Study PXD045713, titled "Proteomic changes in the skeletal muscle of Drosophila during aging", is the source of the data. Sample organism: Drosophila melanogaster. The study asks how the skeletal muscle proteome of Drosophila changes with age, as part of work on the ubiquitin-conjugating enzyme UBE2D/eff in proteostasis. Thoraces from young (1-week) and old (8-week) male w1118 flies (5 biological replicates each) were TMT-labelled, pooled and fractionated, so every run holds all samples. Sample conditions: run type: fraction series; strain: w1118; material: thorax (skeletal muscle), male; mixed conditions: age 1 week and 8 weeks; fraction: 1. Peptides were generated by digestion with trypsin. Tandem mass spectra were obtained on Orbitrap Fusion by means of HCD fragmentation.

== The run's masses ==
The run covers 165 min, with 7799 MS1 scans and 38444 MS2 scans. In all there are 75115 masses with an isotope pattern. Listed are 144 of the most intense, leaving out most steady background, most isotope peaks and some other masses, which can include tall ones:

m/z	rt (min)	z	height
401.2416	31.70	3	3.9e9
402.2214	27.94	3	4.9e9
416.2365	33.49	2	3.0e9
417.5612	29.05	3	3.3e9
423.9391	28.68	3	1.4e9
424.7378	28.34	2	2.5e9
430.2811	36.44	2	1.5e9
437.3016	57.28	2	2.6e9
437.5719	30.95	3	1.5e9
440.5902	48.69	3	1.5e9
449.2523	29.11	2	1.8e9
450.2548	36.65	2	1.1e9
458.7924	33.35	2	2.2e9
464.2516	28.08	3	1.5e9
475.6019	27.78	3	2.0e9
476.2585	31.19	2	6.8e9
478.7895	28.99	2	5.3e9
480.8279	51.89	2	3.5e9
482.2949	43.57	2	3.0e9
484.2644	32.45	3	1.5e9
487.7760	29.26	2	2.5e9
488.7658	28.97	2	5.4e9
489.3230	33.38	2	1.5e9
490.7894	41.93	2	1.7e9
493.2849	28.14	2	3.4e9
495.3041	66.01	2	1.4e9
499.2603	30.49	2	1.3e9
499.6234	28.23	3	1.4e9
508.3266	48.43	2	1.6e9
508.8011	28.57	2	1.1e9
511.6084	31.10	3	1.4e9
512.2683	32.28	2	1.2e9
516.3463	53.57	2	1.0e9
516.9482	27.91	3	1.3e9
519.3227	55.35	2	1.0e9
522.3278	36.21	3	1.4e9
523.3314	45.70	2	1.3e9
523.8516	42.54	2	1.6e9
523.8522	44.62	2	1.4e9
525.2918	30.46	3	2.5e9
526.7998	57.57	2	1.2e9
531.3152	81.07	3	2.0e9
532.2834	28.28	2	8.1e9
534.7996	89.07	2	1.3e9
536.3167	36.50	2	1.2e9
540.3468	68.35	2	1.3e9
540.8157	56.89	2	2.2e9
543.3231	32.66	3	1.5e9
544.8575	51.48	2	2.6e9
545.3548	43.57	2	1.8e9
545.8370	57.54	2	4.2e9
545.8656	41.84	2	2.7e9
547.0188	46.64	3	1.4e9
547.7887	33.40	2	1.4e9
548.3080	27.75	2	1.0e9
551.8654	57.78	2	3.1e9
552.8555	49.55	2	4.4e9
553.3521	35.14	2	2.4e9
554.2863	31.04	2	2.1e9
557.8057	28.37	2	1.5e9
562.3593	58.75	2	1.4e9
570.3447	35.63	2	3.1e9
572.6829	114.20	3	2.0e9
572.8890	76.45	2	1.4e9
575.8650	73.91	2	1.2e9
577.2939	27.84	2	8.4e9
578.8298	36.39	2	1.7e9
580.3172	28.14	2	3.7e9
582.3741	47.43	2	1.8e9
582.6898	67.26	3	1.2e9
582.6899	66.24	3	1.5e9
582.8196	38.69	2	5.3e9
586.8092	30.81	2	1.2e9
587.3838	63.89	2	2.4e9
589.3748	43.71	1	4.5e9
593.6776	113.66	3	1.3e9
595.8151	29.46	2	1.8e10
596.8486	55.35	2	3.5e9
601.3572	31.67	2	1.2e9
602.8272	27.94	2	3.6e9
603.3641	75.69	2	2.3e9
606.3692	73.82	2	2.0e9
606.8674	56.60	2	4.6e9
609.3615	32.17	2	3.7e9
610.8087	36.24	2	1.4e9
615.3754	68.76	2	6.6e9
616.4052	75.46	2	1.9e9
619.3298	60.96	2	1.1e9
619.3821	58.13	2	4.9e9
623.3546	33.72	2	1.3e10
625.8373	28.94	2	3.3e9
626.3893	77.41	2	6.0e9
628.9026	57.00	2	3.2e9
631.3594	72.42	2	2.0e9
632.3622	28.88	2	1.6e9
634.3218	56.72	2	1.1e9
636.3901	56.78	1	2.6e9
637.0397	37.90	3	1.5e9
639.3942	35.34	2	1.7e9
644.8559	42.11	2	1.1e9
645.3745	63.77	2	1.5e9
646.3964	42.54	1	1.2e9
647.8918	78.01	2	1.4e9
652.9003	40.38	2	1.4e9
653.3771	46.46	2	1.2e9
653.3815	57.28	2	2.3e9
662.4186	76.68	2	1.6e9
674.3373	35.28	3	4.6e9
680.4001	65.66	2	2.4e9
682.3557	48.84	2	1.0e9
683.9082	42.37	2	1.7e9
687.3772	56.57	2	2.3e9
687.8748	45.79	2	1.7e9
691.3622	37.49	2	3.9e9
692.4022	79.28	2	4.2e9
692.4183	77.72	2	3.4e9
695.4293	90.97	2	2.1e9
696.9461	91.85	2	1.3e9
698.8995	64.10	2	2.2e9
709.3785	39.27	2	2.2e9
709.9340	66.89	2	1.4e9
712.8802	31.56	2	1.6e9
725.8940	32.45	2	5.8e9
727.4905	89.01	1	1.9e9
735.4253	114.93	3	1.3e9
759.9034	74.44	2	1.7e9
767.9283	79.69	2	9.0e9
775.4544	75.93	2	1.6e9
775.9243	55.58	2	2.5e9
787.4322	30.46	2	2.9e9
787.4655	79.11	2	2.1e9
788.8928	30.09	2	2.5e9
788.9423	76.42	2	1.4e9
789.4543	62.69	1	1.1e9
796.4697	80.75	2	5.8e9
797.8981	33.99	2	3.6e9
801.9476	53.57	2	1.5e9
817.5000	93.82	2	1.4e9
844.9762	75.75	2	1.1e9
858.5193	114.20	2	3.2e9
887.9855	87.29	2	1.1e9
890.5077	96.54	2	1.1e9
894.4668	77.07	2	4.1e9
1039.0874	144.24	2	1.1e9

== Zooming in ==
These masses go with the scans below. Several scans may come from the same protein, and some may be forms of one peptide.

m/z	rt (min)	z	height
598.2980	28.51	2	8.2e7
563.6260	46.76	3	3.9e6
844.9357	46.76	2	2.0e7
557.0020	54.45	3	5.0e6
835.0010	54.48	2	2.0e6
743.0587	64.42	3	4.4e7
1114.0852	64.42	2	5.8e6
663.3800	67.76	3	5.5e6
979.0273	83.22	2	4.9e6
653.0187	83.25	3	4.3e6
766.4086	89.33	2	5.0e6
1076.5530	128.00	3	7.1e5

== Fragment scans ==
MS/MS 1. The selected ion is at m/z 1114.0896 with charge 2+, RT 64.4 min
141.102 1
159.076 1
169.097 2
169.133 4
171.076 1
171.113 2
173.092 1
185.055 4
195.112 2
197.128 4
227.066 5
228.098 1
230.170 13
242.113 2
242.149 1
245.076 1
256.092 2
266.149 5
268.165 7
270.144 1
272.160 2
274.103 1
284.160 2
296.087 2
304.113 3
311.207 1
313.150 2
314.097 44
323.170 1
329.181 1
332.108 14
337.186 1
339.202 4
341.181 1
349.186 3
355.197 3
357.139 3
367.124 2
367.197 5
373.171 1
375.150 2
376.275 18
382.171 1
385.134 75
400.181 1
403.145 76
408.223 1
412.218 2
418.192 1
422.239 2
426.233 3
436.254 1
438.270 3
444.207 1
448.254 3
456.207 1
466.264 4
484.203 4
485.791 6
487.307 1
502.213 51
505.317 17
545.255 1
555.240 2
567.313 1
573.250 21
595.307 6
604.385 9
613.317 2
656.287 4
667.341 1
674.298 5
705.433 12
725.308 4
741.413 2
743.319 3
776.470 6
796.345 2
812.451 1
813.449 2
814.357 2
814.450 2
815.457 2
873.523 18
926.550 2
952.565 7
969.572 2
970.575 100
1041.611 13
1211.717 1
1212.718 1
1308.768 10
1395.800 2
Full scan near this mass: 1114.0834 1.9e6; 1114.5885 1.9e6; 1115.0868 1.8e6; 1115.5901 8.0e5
Explained peaks: {"y1 +K[+229.1629]": 376.28, "y2 +E": 505.32, "y3 +V": 604.39, "y4 +T": 705.43, "y5 +A": 776.47, "y6 +P": 873.52, "y7 +P": 970.58, "y8 +A": 1041.61, "y10 +VA": 1211.72, "y11 +P": 1308.77, "y12 +S": 1395.80, "b2 +[+42.0106]-SD": 245.08, "b3 +S": 332.11, "b4 +A": 403.15, "b5 +V": 502.21, "b6 +A": 573.25, "b7 +T": 674.30, "y2-H2O": 487.31, "y7-H2O": 952.57, "b2-H2O": 227.07, "b3-H2O": 314.10, "b4-H2O": 385.13, "b5-H2O": 484.20, "b6-H2O": 555.24, "b7-H2O": 656.29, "b8-H2O": 743.32, "b9-H2O": 814.36, "a3": 304.11, "a4": 375.15, "a6": 545.26, "internal AP-CO": 141.10, "internal SA": 159.08, "internal AP": 169.10, "internal PV-CO": 169.13, "internal AV": 171.11, "internal AT": 173.09, "internal PP": 195.11, "internal PV": 197.13, "internal AVA": 242.15, "internal DSA-H2O": 256.09, "internal APP": 266.15, "internal PVA": 268.17, "internal PAT": 270.14, "internal VAT": 272.16, "internal DSA": 274.10, "internal SPV": 284.16, "internal SAVA": 329.18, "internal AAPP": 337.19, "internal PVAA": 339.20, "internal ASPV": 355.20, "internal PPAT": 367.20, "internal DSAV": 373.17, "internal PVAAP": 436.25, "internal PPATV": 466.26, "internal PPATVE": 595.31, "whole tag": 230.17, "y10 isotope": 1212.72}
Matches:
  [+42.0106]-SDSAVATSASPVAAPPATVEK[+229.1629] (99%)
Protein: Histone H1 (His1, P02255)

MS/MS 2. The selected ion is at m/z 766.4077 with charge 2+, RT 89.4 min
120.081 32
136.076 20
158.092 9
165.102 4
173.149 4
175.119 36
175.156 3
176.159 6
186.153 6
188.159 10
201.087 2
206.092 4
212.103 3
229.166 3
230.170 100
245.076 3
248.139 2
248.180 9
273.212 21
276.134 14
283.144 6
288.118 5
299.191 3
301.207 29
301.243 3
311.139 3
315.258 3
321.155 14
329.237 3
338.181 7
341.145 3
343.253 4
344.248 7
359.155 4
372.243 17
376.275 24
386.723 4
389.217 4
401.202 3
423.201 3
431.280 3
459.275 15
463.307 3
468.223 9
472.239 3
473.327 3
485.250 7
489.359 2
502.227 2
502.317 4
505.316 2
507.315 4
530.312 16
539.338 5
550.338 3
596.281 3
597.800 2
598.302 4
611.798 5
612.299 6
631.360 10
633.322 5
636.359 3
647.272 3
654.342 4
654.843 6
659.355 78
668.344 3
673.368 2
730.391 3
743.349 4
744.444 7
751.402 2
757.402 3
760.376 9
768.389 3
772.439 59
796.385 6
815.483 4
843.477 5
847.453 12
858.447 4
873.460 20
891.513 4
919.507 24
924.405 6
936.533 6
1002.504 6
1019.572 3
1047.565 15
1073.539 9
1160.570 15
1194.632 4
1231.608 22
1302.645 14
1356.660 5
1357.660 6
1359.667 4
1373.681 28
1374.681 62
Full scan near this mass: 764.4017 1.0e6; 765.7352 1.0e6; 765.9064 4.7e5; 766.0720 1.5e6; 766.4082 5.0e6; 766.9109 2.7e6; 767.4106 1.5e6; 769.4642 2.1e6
Explained peaks: {"y1 +R": 175.12, "y2 +Y": 338.18, "y3 +F": 485.25, "y5 +FQ": 760.38, "y6 +I": 873.46, "y7 +E": 1002.50, "y8 +A": 1073.54, "y9 +S": 1160.57, "y10 +A": 1231.61, "b1 +[+229.1629]-A": 301.21, "b2 +A": 372.24, "b3 +S": 459.28, "b4 +A": 530.31, "b5 +E": 659.36, "b6 +I": 772.44, "b7 +F": 919.51, "b8 +Q": 1047.57, "b9 +F": 1194.63, "y1-NH3": 158.09, "y2-NH3": 321.16, "y3-NH3": 468.22, "y4-NH3": 596.28, "y5-NH3": 743.35, "a1": 273.21, "a2": 344.25, "a3": 431.28, "a4": 502.32, "a5": 631.36, "a6": 744.44, "a7": 891.51, "a8": 1019.57, "parent-H2O++": 757.40, "internal AE": 201.09, "internal FQ-CO": 248.14, "internal FQ": 276.13, "internal FY-CO": 283.14, "internal SAE": 288.12, "internal FY": 311.14, "internal ASAE": 359.16, "internal IFQ": 389.22, "internal SAEI": 401.20, "internal FQF": 423.20, "imm F": 120.08, "imm Y": 136.08, "whole tag": 230.17}
Matches:
  [+229.1629]-AASAEIFQFYR (99%)
Protein: GM01970p (Rrp46, Q95TW1)

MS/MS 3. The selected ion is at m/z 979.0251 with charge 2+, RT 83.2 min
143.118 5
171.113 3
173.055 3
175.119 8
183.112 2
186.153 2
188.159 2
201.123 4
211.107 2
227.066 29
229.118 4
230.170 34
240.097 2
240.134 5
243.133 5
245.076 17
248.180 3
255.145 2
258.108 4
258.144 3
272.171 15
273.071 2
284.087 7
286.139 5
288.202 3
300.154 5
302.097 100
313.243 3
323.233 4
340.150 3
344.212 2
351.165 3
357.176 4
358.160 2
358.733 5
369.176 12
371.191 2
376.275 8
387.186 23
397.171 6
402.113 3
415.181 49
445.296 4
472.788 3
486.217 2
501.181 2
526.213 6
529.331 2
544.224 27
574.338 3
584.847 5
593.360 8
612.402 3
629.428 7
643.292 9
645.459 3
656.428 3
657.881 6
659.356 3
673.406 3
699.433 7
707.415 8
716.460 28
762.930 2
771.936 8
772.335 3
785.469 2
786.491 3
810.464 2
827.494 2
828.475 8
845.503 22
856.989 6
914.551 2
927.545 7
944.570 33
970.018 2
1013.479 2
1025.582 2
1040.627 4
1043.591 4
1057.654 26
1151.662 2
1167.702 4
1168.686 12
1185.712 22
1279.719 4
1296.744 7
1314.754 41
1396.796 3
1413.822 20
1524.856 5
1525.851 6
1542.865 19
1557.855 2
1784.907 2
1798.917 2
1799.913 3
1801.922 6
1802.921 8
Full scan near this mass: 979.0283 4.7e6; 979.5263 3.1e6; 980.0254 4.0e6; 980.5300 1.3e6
Explained peaks: {"y1 +R": 175.12, "y2 +P": 272.17, "y3 +K[+229.1629]": 629.43, "y4 +S": 716.46, "y5 +E": 845.50, "y6 +V": 944.57, "y7 +L": 1057.65, "y7++": 529.33, "y8 +Q": 1185.71, "y8++": 593.36, "y9 +E": 1314.75, "y9++": 657.88, "y10 +V": 1413.82, "y10++": 707.42, "y11 +E": 1542.87, "y11++": 771.94, "y12++ +I": 828.48, "y13++ +G": 856.99, "b2 +[+42.0106]-SD": 245.08, "b3 +G": 302.10, "b4 +I": 415.18, "b5 +E": 544.22, "b6 +V": 643.29, "b7 +E": 772.34, "b9 +QL": 1013.48, "y2-NH3": 255.15, "y3-NH3": 612.40, "y4-NH3": 699.43, "y5-H2O": 827.49, "y6-NH3": 927.55, "y7-NH3": 1040.63, "y8-H2O": 1167.70, "y8-NH3": 1168.69, "y8-NH3++": 584.85, "y9-H2O": 1296.74, "y10-NH3": 1396.80, "y11-H2O": 1524.86, "y11-NH3": 1525.85, "y11-H2O++": 762.93, "b2-H2O": 227.07, "b3-H2O": 284.09, "b4-H2O": 397.17, "b5-H2O": 526.21, "a4": 387.19, "parent-H2O++": 970.02, "internal GI-CO": 143.12, "internal GI": 171.11, "internal DG": 173.06, "internal EV-CO": 201.12, "internal EV-H2O": 211.11, "internal EV": 229.12, "internal EQ-H2O": 240.10, "internal IE": 243.13, "internal EQ": 258.11, "internal DGI": 286.14, "internal GIE": 300.15, "internal EVE-H2O": 340.15, "internal VEQ": 357.18, "internal EVE": 358.16, "internal EQL": 371.19, "internal SK[+229.1629]": 445.30, "internal EVEQ": 486.22, "internal ESK[+229.1629]": 574.34, "internal VESK[+229.1629]": 673.41, "whole tag": 230.17}
Matches:
  [+42.0106]-SDGIEVEQLVESK[+229.1629]PR (99%)
Protein: Coactosin-like protein (CG6891, Q8MQZ6)

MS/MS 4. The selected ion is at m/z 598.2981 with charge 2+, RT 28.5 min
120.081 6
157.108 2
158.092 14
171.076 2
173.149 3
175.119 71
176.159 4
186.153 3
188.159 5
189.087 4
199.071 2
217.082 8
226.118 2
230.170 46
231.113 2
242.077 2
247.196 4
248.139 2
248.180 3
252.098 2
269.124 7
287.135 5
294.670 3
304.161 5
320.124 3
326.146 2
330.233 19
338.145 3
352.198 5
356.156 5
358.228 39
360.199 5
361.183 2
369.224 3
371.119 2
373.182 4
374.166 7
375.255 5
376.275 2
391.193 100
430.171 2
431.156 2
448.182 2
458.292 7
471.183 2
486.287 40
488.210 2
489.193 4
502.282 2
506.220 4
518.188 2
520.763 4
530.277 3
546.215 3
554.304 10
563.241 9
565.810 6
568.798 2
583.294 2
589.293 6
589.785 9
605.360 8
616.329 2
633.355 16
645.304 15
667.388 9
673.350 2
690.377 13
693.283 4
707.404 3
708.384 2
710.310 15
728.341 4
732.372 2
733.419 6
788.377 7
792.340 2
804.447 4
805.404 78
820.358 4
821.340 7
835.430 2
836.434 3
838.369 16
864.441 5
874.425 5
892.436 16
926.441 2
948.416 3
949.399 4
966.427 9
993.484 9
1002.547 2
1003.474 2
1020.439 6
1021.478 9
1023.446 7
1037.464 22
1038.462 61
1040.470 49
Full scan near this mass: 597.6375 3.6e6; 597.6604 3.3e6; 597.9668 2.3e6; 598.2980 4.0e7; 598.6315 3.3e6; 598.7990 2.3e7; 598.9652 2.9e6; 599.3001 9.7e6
Explained peaks: {"y1 +R": 175.12, "y2 +E": 304.16, "y3 +S": 391.19, "y4 +D": 506.22, "y5 +G": 563.24, "y6 +F": 710.31, "y7 +Q": 838.37, "b1 +[+229.1629]-Q": 358.23, "b2 +Q": 486.29, "b3 +F": 633.36, "b4 +G": 690.38, "b5 +D": 805.40, "b6 +S": 892.44, "b7 +E": 1021.48, "y1-H2O": 157.11, "y1-NH3": 158.09, "y2-NH3": 287.14, "y3-H2O": 373.18, "y3-NH3": 374.17, "y4-H2O": 488.21, "y4-NH3": 489.19, "y5-NH3": 546.22, "y6-NH3": 693.28, "y7-H2O": 820.36, "y7-NH3": 821.34, "b3-NH3": 616.33, "b4-NH3": 673.35, "b5-NH3": 788.38, "b6-H2O": 874.43, "b7-H2O": 1003.47, "a1": 330.23, "a2": 458.29, "a3": 605.36, "a6": 864.44, "a7": 993.48, "parent-H2O++": 589.29, "parent-NH3++": 589.79, "internal SE-CO": 189.09, "internal SE-H2O": 199.07, "internal SE": 217.08, "internal FGD": 320.12, "internal QFGD": 448.18, "imm F": 120.08, "whole tag": 230.17}
Matches:
  [+229.1629]-QQFGDSER (99%)
Protein: Coactosin-like protein (CG6891, Q8MQZ6)

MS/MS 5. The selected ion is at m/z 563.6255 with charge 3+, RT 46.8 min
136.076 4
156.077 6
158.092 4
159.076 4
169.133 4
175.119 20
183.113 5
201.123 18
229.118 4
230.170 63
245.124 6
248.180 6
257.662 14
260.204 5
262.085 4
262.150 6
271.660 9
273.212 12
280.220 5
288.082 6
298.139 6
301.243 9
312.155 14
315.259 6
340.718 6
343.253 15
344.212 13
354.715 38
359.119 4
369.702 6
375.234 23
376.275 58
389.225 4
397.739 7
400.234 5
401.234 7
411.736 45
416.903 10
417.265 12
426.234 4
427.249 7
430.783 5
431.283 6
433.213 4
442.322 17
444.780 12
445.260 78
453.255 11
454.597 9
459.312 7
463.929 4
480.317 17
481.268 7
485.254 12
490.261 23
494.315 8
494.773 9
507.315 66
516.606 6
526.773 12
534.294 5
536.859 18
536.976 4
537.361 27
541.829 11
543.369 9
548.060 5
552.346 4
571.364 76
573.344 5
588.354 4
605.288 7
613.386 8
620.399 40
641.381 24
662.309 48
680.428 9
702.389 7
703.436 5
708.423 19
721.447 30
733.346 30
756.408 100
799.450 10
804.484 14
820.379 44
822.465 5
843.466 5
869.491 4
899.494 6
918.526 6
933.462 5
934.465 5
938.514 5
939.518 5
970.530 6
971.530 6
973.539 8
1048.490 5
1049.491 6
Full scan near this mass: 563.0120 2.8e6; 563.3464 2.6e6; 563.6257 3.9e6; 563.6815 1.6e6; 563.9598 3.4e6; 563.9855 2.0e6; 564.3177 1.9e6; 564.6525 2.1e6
Explained peaks: {"y1 +R": 175.12, "y2 +S": 262.15, "y3 +I": 375.23, "y4 +D": 490.26, "y5 +D": 605.29, "y6 +G": 662.31, "y7 +A": 733.35, "y8 +S": 820.38, "y9 +I": 933.46, "y10 +D": 1048.49, "b1 +[+229.1629]-N": 344.21, "b2 +T": 445.26, "b4 +PV": 641.38, "b5 +D": 756.41, "b6 +I": 869.49, "y1-NH3": 158.09, "y2-NH3": 245.12, "b2-H2O": 427.25, "b7-H2O": 938.51, "a2": 417.27, "a4": 613.39, "internal GDD": 288.08, "internal PVD": 312.16, "internal AGDD": 359.12, "whole tag": 230.17, "y9 isotope": 934.47, "b7-H2O isotope": 939.52, "y10 isotope": 1049.49}
Matches:
  [+229.1629]-NTPVDISAGDDISR (99%)
Protein: Protein HBS1 (HBS1, Q9W074)

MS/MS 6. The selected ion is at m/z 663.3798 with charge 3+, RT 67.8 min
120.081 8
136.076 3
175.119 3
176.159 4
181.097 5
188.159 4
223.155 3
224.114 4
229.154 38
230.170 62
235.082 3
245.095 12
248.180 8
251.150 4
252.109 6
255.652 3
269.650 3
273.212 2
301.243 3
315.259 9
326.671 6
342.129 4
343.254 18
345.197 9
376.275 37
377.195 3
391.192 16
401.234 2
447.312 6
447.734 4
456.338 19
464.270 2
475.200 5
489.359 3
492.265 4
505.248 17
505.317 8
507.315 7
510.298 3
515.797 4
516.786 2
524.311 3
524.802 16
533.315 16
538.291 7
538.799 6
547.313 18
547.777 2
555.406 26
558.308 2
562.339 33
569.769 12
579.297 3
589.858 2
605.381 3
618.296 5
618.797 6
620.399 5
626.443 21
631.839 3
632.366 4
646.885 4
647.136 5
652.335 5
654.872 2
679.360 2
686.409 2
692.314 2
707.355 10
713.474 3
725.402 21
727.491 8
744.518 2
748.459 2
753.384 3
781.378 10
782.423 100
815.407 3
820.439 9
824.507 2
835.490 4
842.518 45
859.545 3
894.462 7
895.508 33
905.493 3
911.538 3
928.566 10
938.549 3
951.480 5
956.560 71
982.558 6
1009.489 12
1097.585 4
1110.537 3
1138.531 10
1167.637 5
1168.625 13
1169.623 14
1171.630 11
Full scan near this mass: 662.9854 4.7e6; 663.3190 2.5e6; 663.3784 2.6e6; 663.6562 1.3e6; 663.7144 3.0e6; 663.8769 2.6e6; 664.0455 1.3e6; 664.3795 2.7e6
Explained peaks: {"y1 +K[+229.1629]": 376.28, "y2 +E": 505.32, "y3 +G": 562.34, "y4 +Y": 725.40, "y5 +G": 782.42, "y6 +L": 895.51, "y7++ +H": 516.79, "b1 +[+229.1629]-I": 343.25, "b2 +L": 456.34, "b3 +V": 555.41, "b4 +A": 626.44, "b5 +T": 727.49, "b6 +D": 842.52, "b7 +N": 956.56, "b8++ +H": 547.31, "b10++ +LG": 632.37, "b6-H2O": 824.51, "b7-H2O": 938.55, "b8-NH3++": 538.80, "a1": 315.26, "a7": 928.57, "internal HL-CO": 223.16, "internal NH-CO": 224.11, "internal HL": 251.15, "internal NH": 252.11, "imm Y": 136.08, "whole tag": 230.17}
Matches:
  [+229.1629]-ILVATDNHLGYGEK[+229.1629] (99%)
Protein: Double-strand break repair protein (mre11, Q9XYZ4)

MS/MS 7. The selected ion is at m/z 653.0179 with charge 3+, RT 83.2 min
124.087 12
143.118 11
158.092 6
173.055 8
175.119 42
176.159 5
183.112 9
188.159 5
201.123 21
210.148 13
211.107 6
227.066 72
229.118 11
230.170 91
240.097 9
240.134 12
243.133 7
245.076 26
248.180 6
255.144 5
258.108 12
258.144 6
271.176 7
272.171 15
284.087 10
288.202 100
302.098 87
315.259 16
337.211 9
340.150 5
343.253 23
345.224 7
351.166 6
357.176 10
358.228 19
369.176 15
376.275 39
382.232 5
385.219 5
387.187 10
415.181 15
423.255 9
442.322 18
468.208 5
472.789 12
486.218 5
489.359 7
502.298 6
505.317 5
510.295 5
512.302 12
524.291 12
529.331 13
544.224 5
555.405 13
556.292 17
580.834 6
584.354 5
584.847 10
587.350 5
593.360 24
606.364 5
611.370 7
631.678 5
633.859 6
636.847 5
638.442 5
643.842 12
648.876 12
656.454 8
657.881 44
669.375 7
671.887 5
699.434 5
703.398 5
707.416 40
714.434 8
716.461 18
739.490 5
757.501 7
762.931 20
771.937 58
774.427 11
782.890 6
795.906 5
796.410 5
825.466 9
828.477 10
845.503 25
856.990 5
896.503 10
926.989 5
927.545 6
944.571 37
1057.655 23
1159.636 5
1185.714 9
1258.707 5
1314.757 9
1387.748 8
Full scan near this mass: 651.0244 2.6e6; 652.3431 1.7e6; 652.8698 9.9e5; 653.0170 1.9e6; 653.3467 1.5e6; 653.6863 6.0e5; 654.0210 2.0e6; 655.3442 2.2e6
Same neutral mass as scan 3, at another charge and at about the same time. The peaks in common include scan 3's y8, y8++, y9, y9++, y10++, y11++, y12++ and y13++.
Explained peaks: {"y1 +R": 175.12, "y2 +P": 272.17, "y4 +SK[+229.1629]": 716.46, "y5 +E": 845.50, "y5++": 423.26, "y6 +V": 944.57, "y6++": 472.79, "y7 +L": 1057.66, "y7++": 529.33, "y8 +Q": 1185.71, "y8++": 593.36, "y9 +E": 1314.76, "y9++": 657.88, "y10++ +V": 707.42, "y11++ +E": 771.94, "y12++ +I": 828.48, "y13++ +G": 856.99, "b2 +[+42.0106]-SD": 245.08, "b3 +G": 302.10, "b4 +I": 415.18, "b5 +E": 544.22, "y1-NH3": 158.09, "y2-NH3": 255.14, "y4-NH3": 699.43, "y6-NH3": 927.55, "y8-H2O++": 584.35, "y8-NH3++": 584.85, "y9-H2O++": 648.88, "y11-H2O++": 762.93, "b2-H2O": 227.07, "b3-H2O": 284.09, "a4": 387.19, "internal DG": 173.06, "internal EV-CO": 201.12, "internal EV-H2O": 211.11, "internal EV": 229.12, "internal EQ-H2O": 240.10, "internal IE": 243.13, "internal EQ": 258.11, "internal VEQ": 357.18, "internal EVEQ": 486.22, "whole tag": 230.17}
Matches:
  [+42.0106]-SDGIEVEQLVESK[+229.1629]PR (99%)
Protein: Coactosin-like protein (CG6891, Q8MQZ6)

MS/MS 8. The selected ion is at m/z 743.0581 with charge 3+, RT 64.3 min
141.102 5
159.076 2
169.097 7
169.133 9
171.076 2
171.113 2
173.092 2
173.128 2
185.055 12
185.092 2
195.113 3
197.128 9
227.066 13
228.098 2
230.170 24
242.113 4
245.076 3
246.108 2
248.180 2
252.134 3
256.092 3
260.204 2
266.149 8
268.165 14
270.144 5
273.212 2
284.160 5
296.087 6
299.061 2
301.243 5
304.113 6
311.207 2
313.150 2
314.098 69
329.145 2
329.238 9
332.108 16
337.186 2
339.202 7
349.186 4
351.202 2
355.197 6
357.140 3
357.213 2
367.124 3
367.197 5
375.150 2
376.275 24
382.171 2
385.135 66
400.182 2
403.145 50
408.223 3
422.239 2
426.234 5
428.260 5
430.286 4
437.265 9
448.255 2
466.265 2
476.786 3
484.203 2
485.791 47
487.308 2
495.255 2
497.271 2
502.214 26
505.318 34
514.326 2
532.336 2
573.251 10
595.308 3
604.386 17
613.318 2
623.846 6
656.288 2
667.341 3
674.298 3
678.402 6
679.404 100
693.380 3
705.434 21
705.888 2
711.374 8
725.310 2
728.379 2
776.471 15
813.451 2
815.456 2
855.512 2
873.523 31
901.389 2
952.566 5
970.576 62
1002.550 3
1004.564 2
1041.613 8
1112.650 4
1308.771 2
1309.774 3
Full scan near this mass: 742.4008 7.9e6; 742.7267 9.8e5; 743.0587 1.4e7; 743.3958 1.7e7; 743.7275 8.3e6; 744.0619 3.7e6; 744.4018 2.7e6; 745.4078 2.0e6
Same neutral mass as scan 1, in a different charge state and at about the same time. The peaks in common include that scan's y2, y3, y4, y5, y6, y7, y8 and y11.
Explained peaks: {"y1 +K[+229.1629]": 376.28, "y2 +E": 505.32, "y3 +V": 604.39, "y4 +T": 705.43, "y5 +A": 776.47, "y6 +P": 873.52, "y6++": 437.27, "y7 +P": 970.58, "y7++": 485.79, "y8 +A": 1041.61, "y9 +A": 1112.65, "y11 +PV": 1308.77, "b2 +[+42.0106]-SD": 245.08, "b3 +S": 332.11, "b4 +A": 403.15, "b5 +V": 502.21, "b6 +A": 573.25, "b7 +T": 674.30, "y2-H2O": 487.31, "y6-H2O": 855.51, "y6-H2O++": 428.26, "y7-H2O": 952.57, "y7-H2O++": 476.79, "b2-H2O": 227.07, "b3-H2O": 314.10, "b4-H2O": 385.14, "b5-H2O": 484.20, "b7-H2O": 656.29, "b10-H2O": 901.39, "a3": 304.11, "a4": 375.15, "internal AP-CO": 141.10, "internal SA": 159.08, "internal AP": 169.10, "internal PV-CO": 169.13, "internal AV": 171.11, "internal AT": 173.09, "internal SP": 185.09, "internal PP": 195.11, "internal PV": 197.13, "internal SAS-H2O": 228.10, "internal SAS": 246.11, "internal PAT-H2O": 252.13, "internal APP": 266.15, "internal PVA": 268.17, "internal PAT": 270.14, "internal SPV": 284.16, "internal AAPP": 337.19, "internal PVAA": 339.20, "internal ASPV": 355.20, "internal PPAT": 367.20, "internal PPATV": 466.27, "internal PPATVE": 595.31, "whole tag": 230.17, "y11 isotope": 1309.77}
Matches:
  [+42.0106]-SDSAVATSASPVAAPPATVEK[+229.1629] (99%)
Protein: Histone H1 (His1, P02255)

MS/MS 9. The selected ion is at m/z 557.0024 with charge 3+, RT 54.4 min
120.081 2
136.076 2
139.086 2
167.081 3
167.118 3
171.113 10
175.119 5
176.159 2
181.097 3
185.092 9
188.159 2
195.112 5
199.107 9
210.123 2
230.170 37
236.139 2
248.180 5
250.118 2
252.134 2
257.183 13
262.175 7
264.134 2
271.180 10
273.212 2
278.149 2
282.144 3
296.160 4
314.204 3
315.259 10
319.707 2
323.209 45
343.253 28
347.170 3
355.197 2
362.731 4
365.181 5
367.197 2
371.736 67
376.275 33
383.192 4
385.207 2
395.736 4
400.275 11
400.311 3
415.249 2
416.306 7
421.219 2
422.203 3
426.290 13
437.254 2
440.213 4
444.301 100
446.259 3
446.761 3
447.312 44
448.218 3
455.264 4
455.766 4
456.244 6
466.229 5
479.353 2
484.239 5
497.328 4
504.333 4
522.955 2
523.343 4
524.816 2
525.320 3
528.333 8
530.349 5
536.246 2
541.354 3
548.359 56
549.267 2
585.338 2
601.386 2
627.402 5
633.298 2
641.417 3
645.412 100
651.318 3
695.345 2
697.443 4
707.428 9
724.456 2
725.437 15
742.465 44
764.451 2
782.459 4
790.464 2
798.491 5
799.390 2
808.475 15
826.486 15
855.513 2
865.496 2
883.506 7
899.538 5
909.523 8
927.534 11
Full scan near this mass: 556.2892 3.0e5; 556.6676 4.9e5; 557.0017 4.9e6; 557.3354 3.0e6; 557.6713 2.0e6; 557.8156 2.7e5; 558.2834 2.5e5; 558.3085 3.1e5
Explained peaks: {"y1 +K[+229.1629]": 376.28, "y2 +A": 447.31, "y3 +T": 548.36, "y4 +P": 645.41, "y4++": 323.21, "y5 +P": 742.47, "y5++": 371.74, "b1 +[+229.1629]-L": 343.25, "b2 +T": 444.30, "b3 +P": 541.35, "b5 +PS": 725.44, "b6 +T": 826.49, "b7 +T": 927.53, "y3-H2O": 530.35, "y4-H2O": 627.40, "y4-H2O++": 314.20, "y5-H2O": 724.46, "y5-H2O++": 362.73, "b2-H2O": 426.29, "b3-H2O": 523.34, "b5-H2O": 707.43, "b6-H2O": 808.48, "b7-H2O": 909.52, "a1": 315.26, "a2": 416.31, "a5": 697.44, "a6": 798.49, "a7": 899.54, "internal PS-H2O": 167.08, "internal PP-CO": 167.12, "internal TP-CO": 171.11, "internal TP-H2O": 181.10, "internal PS": 185.09, "internal PP": 195.11, "internal TP": 199.11, "internal PPS-H2O": 264.13, "internal TPP-H2O": 278.15, "internal PPS": 282.14, "internal TPP": 296.16, "internal PPTA": 367.20, "internal TPPS": 383.19, "internal PPSTT": 484.24, "whole tag": 230.17}
Matches:
  [+229.1629]-LTPPSTTPPTAK[+229.1629] (99%)
Protein: RH45234p (CG16772, Q8SY78)

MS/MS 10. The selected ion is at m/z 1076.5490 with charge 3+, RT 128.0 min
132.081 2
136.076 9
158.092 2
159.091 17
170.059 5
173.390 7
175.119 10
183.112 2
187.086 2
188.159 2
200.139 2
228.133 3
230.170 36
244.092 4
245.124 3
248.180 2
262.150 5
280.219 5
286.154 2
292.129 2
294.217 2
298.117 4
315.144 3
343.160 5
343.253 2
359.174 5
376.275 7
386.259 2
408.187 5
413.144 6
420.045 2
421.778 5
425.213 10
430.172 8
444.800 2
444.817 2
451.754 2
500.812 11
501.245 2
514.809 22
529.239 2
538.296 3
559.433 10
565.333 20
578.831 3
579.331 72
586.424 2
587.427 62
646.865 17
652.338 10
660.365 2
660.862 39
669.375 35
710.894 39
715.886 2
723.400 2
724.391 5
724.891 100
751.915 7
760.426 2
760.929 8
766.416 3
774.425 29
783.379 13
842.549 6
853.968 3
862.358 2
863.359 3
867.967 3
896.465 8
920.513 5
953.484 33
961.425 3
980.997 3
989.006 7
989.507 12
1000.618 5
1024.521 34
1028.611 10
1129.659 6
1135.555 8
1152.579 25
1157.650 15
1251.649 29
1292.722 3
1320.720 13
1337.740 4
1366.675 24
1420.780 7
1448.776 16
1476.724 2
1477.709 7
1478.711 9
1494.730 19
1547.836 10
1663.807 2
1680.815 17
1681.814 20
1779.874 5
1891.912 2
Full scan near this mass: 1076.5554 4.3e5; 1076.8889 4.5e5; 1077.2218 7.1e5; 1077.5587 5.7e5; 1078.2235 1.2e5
Explained peaks: {"y1 +R": 175.12, "y2 +S": 262.15, "y3 +Y": 425.21, "y4 +I": 538.30, "y5 +N": 652.34, "y6 +M": 783.38, "y7 +L": 896.47, "y8 +G": 953.48, "y9 +A": 1024.52, "y10 +Q": 1152.58, "y11 +V": 1251.65, "y12 +D": 1366.68, "y13 +Q": 1494.73, "y14 +W": 1680.82, "y15 +V": 1779.87, "b1 +[+229.1629]-K[+229.1629]": 587.43, "b1++": 294.22, "b3++ +PS": 386.26, "b4 +A": 842.55, "b4++": 421.78, "b6 +GE": 1028.61, "b6++": 514.81, "b7 +E": 1157.65, "b7++": 579.33, "b8 +Y": 1320.72, "b8++": 660.86, "b9 +Q": 1448.78, "b9++": 724.89, "b10 +V": 1547.84, "b10++": 774.43, "b13++ +WQD": 989.01, "y1-NH3": 158.09, "y2-NH3": 245.12, "y3-NH3": 408.19, "y10-NH3": 1135.56, "y13-H2O": 1476.72, "y13-NH3": 1477.71, "b9-H2O++": 715.89, "a1": 559.43, "a6": 1000.62, "a7": 1129.66, "a8": 1292.72, "a9": 1420.78, "internal QV-CO": 200.14, "internal QV": 228.13, "internal QD": 244.09, "internal VW": 286.15, "internal YQ": 292.13, "internal WQ": 315.14, "internal QDV": 343.16, "internal LMN": 359.17, "internal WQD": 430.17, "internal VWQD": 529.24, "imm Y": 136.08, "imm W": 159.09, "whole tag": 230.17, "b13++ isotope": 989.51, "y13-NH3 isotope": 1478.71, "y14 isotope": 1681.81}
Matches:
  [+229.1629]-K[+229.1629]PSAGEEYQVWQDVQAGLMNIYSR (90%)
Protein: 5'-nucleotidase domain-containing protein 1 (Nt5a, Q961B3)

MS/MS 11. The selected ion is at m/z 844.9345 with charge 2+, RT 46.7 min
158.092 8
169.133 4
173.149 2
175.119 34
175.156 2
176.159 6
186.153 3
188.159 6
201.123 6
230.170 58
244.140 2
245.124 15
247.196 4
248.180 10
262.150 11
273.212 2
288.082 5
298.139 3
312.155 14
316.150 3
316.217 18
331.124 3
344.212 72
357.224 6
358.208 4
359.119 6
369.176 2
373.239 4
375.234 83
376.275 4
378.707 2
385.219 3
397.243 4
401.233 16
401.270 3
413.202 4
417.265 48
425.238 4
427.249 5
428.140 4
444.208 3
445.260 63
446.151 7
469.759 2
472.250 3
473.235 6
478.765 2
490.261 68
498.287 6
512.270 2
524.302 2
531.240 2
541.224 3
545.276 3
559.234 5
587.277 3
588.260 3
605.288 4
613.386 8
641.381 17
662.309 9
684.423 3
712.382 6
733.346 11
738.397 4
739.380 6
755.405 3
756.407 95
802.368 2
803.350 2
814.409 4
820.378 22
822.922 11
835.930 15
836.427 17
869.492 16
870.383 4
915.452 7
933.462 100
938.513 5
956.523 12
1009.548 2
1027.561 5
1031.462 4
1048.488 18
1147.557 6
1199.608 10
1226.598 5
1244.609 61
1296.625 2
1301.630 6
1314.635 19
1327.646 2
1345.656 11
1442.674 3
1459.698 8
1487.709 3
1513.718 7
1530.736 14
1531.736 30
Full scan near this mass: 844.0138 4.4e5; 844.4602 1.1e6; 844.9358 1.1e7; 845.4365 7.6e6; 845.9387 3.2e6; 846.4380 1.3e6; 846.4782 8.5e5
Same neutral mass as scan 5, at another charge and at about the same time. Shared peaks include that scan's y3, y4, y5, y6, y7, y8, y9 and y10.
Explained peaks: {"y1 +R": 175.12, "y2 +S": 262.15, "y3 +I": 375.23, "y4 +D": 490.26, "y5 +D": 605.29, "y6 +G": 662.31, "y7 +A": 733.35, "y8 +S": 820.38, "y9 +I": 933.46, "y10 +D": 1048.49, "y11 +V": 1147.56, "y12 +P": 1244.61, "y13 +T": 1345.66, "b1 +[+229.1629]-N": 344.21, "b2 +T": 445.26, "b4 +PV": 641.38, "b5 +D": 756.41, "b6 +I": 869.49, "b7 +S": 956.52, "b8 +A": 1027.56, "b10 +GD": 1199.61, "b11 +D": 1314.64, "y1-NH3": 158.09, "y2-H2O": 244.14, "y2-NH3": 245.12, "y3-H2O": 357.22, "y3-NH3": 358.21, "y4-H2O": 472.25, "y4-NH3": 473.24, "y5-H2O": 587.28, "y5-NH3": 588.26, "y8-H2O": 802.37, "y8-NH3": 803.35, "y9-H2O": 915.45, "y10-NH3": 1031.46, "y12-H2O": 1226.60, "y13-H2O": 1327.65, "b2-H2O": 427.25, "b3-H2O": 524.30, "b5-H2O": 738.40, "b5-NH3": 739.38, "b7-H2O": 938.51, "b8-H2O": 1009.55, "b11-H2O": 1296.63, "a1": 316.22, "a2": 417.27, "a4": 613.39, "parent-H2O++": 835.93, "parent-NH3++": 836.43, "internal IS": 201.12, "internal GDD": 288.08, "internal DIS-H2O": 298.14, "internal PVD": 312.16, "internal DIS": 316.15, "internal SAGD": 331.12, "internal AGDD": 359.12, "internal TPVD": 413.20, "internal PVDI": 425.24, "internal PVDIS": 512.27, "whole tag": 230.17}
Matches:
  [+229.1629]-NTPVDISAGDDISR (99%)
Protein: Protein HBS1 (HBS1, Q9W074)

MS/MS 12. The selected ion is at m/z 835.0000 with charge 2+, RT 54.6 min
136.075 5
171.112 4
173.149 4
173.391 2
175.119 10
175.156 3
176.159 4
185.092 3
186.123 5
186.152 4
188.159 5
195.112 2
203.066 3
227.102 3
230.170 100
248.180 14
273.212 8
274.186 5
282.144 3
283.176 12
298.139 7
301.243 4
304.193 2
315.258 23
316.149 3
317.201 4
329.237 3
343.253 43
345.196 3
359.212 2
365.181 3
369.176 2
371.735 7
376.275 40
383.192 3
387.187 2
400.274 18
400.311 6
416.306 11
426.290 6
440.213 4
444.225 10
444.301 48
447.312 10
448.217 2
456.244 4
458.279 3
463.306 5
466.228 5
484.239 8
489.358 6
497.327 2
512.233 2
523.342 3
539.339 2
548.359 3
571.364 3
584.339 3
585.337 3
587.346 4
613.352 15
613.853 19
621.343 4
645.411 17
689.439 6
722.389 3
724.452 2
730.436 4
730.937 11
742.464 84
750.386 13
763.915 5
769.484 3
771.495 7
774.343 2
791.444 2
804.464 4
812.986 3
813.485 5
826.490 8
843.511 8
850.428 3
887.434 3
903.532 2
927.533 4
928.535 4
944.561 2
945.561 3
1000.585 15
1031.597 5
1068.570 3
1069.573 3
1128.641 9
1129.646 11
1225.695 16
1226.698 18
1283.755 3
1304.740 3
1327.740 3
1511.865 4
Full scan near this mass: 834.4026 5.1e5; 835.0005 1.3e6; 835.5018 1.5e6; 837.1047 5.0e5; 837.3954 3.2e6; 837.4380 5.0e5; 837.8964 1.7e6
The same neutral mass as scan 9, in a different charge state and at about the same time. Shared peaks include that scan's b2, b6, b7, y1, y2, y3, y4 and y5.
Explained peaks: {"y1 +K[+229.1629]": 376.28, "y2 +A": 447.31, "y3 +T": 548.36, "y4 +P": 645.41, "y5 +P": 742.46, "y6 +T": 843.51, "y7 +T": 944.56, "y8 +S": 1031.60, "y9 +P": 1128.64, "y10 +P": 1225.70, "y10++": 613.35, "b1 +[+229.1629]-L": 343.25, "b2 +T": 444.30, "b6": 826.49, "b7 +T": 927.53, "y5-H2O": 724.45, "b2-H2O": 426.29, "b3-H2O": 523.34, "a1": 315.26, "a2": 416.31, "internal PS": 185.09, "internal PP": 195.11, "internal PPS": 282.14, "internal TPPS": 383.19, "internal PSTT": 387.19, "internal PPSTT": 484.24, "whole tag": 230.17, "y10++ isotope": 613.85, "b7 isotope": 928.54, "y9 isotope": 1129.65, "y10 isotope": 1226.70}
Matches:
  [+229.1629]-LTPPSTTPPTAK[+229.1629] (99%)
Protein: RH45234p (CG16772, Q8SY78)

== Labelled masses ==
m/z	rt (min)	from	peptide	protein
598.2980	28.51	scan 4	[+229.1629]-QQFGDSER	Coactosin-like protein (Q8MQZ6)
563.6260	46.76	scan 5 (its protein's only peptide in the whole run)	[+229.1629]-NTPVDISAGDDISR	HBS1 (rests on one peptide)
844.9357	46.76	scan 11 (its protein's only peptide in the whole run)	[+229.1629]-NTPVDISAGDDISR	HBS1 (rests on one peptide)
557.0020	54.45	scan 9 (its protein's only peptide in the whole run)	[+229.1629]-LTPPSTTPPTAK[+229.1629]	RH45234p (Q8SY78) (rests on one peptide)
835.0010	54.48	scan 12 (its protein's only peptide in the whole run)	[+229.1629]-LTPPSTTPPTAK[+229.1629]	RH45234p (Q8SY78) (rests on one peptide)
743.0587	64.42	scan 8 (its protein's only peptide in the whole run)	[+42.0106]-SDSAVATSASPVAAPPATVEK[+229.1629]	His1 (rests on one peptide)
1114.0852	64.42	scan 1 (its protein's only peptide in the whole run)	[+42.0106]-SDSAVATSASPVAAPPATVEK[+229.1629]	His1 (rests on one peptide)
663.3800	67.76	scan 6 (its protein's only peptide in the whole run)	[+229.1629]-ILVATDNHLGYGEK[+229.1629]	mre11 (rests on one peptide)
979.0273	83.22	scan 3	[+42.0106]-SDGIEVEQLVESK[+229.1629]PR	Coactosin-like protein (Q8MQZ6)
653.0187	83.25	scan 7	[+42.0106]-SDGIEVEQLVESK[+229.1629]PR	Coactosin-like protein (Q8MQZ6)
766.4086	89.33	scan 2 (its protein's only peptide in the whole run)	[+229.1629]-AASAEIFQFYR	Rrp46 (rests on one peptide)
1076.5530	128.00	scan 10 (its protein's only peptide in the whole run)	[+229.1629]-K[+229.1629]PSAGEEYQVWQDVQAGLMNIYSR	Nt5a (rests on one peptide)

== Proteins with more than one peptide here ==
- Scans 3, 4 and 7: 2 peptides of Coactosin-like protein (CG6891, Q8MQZ6). These scans cover residues 108-122 and 175-182 of its 269 residues.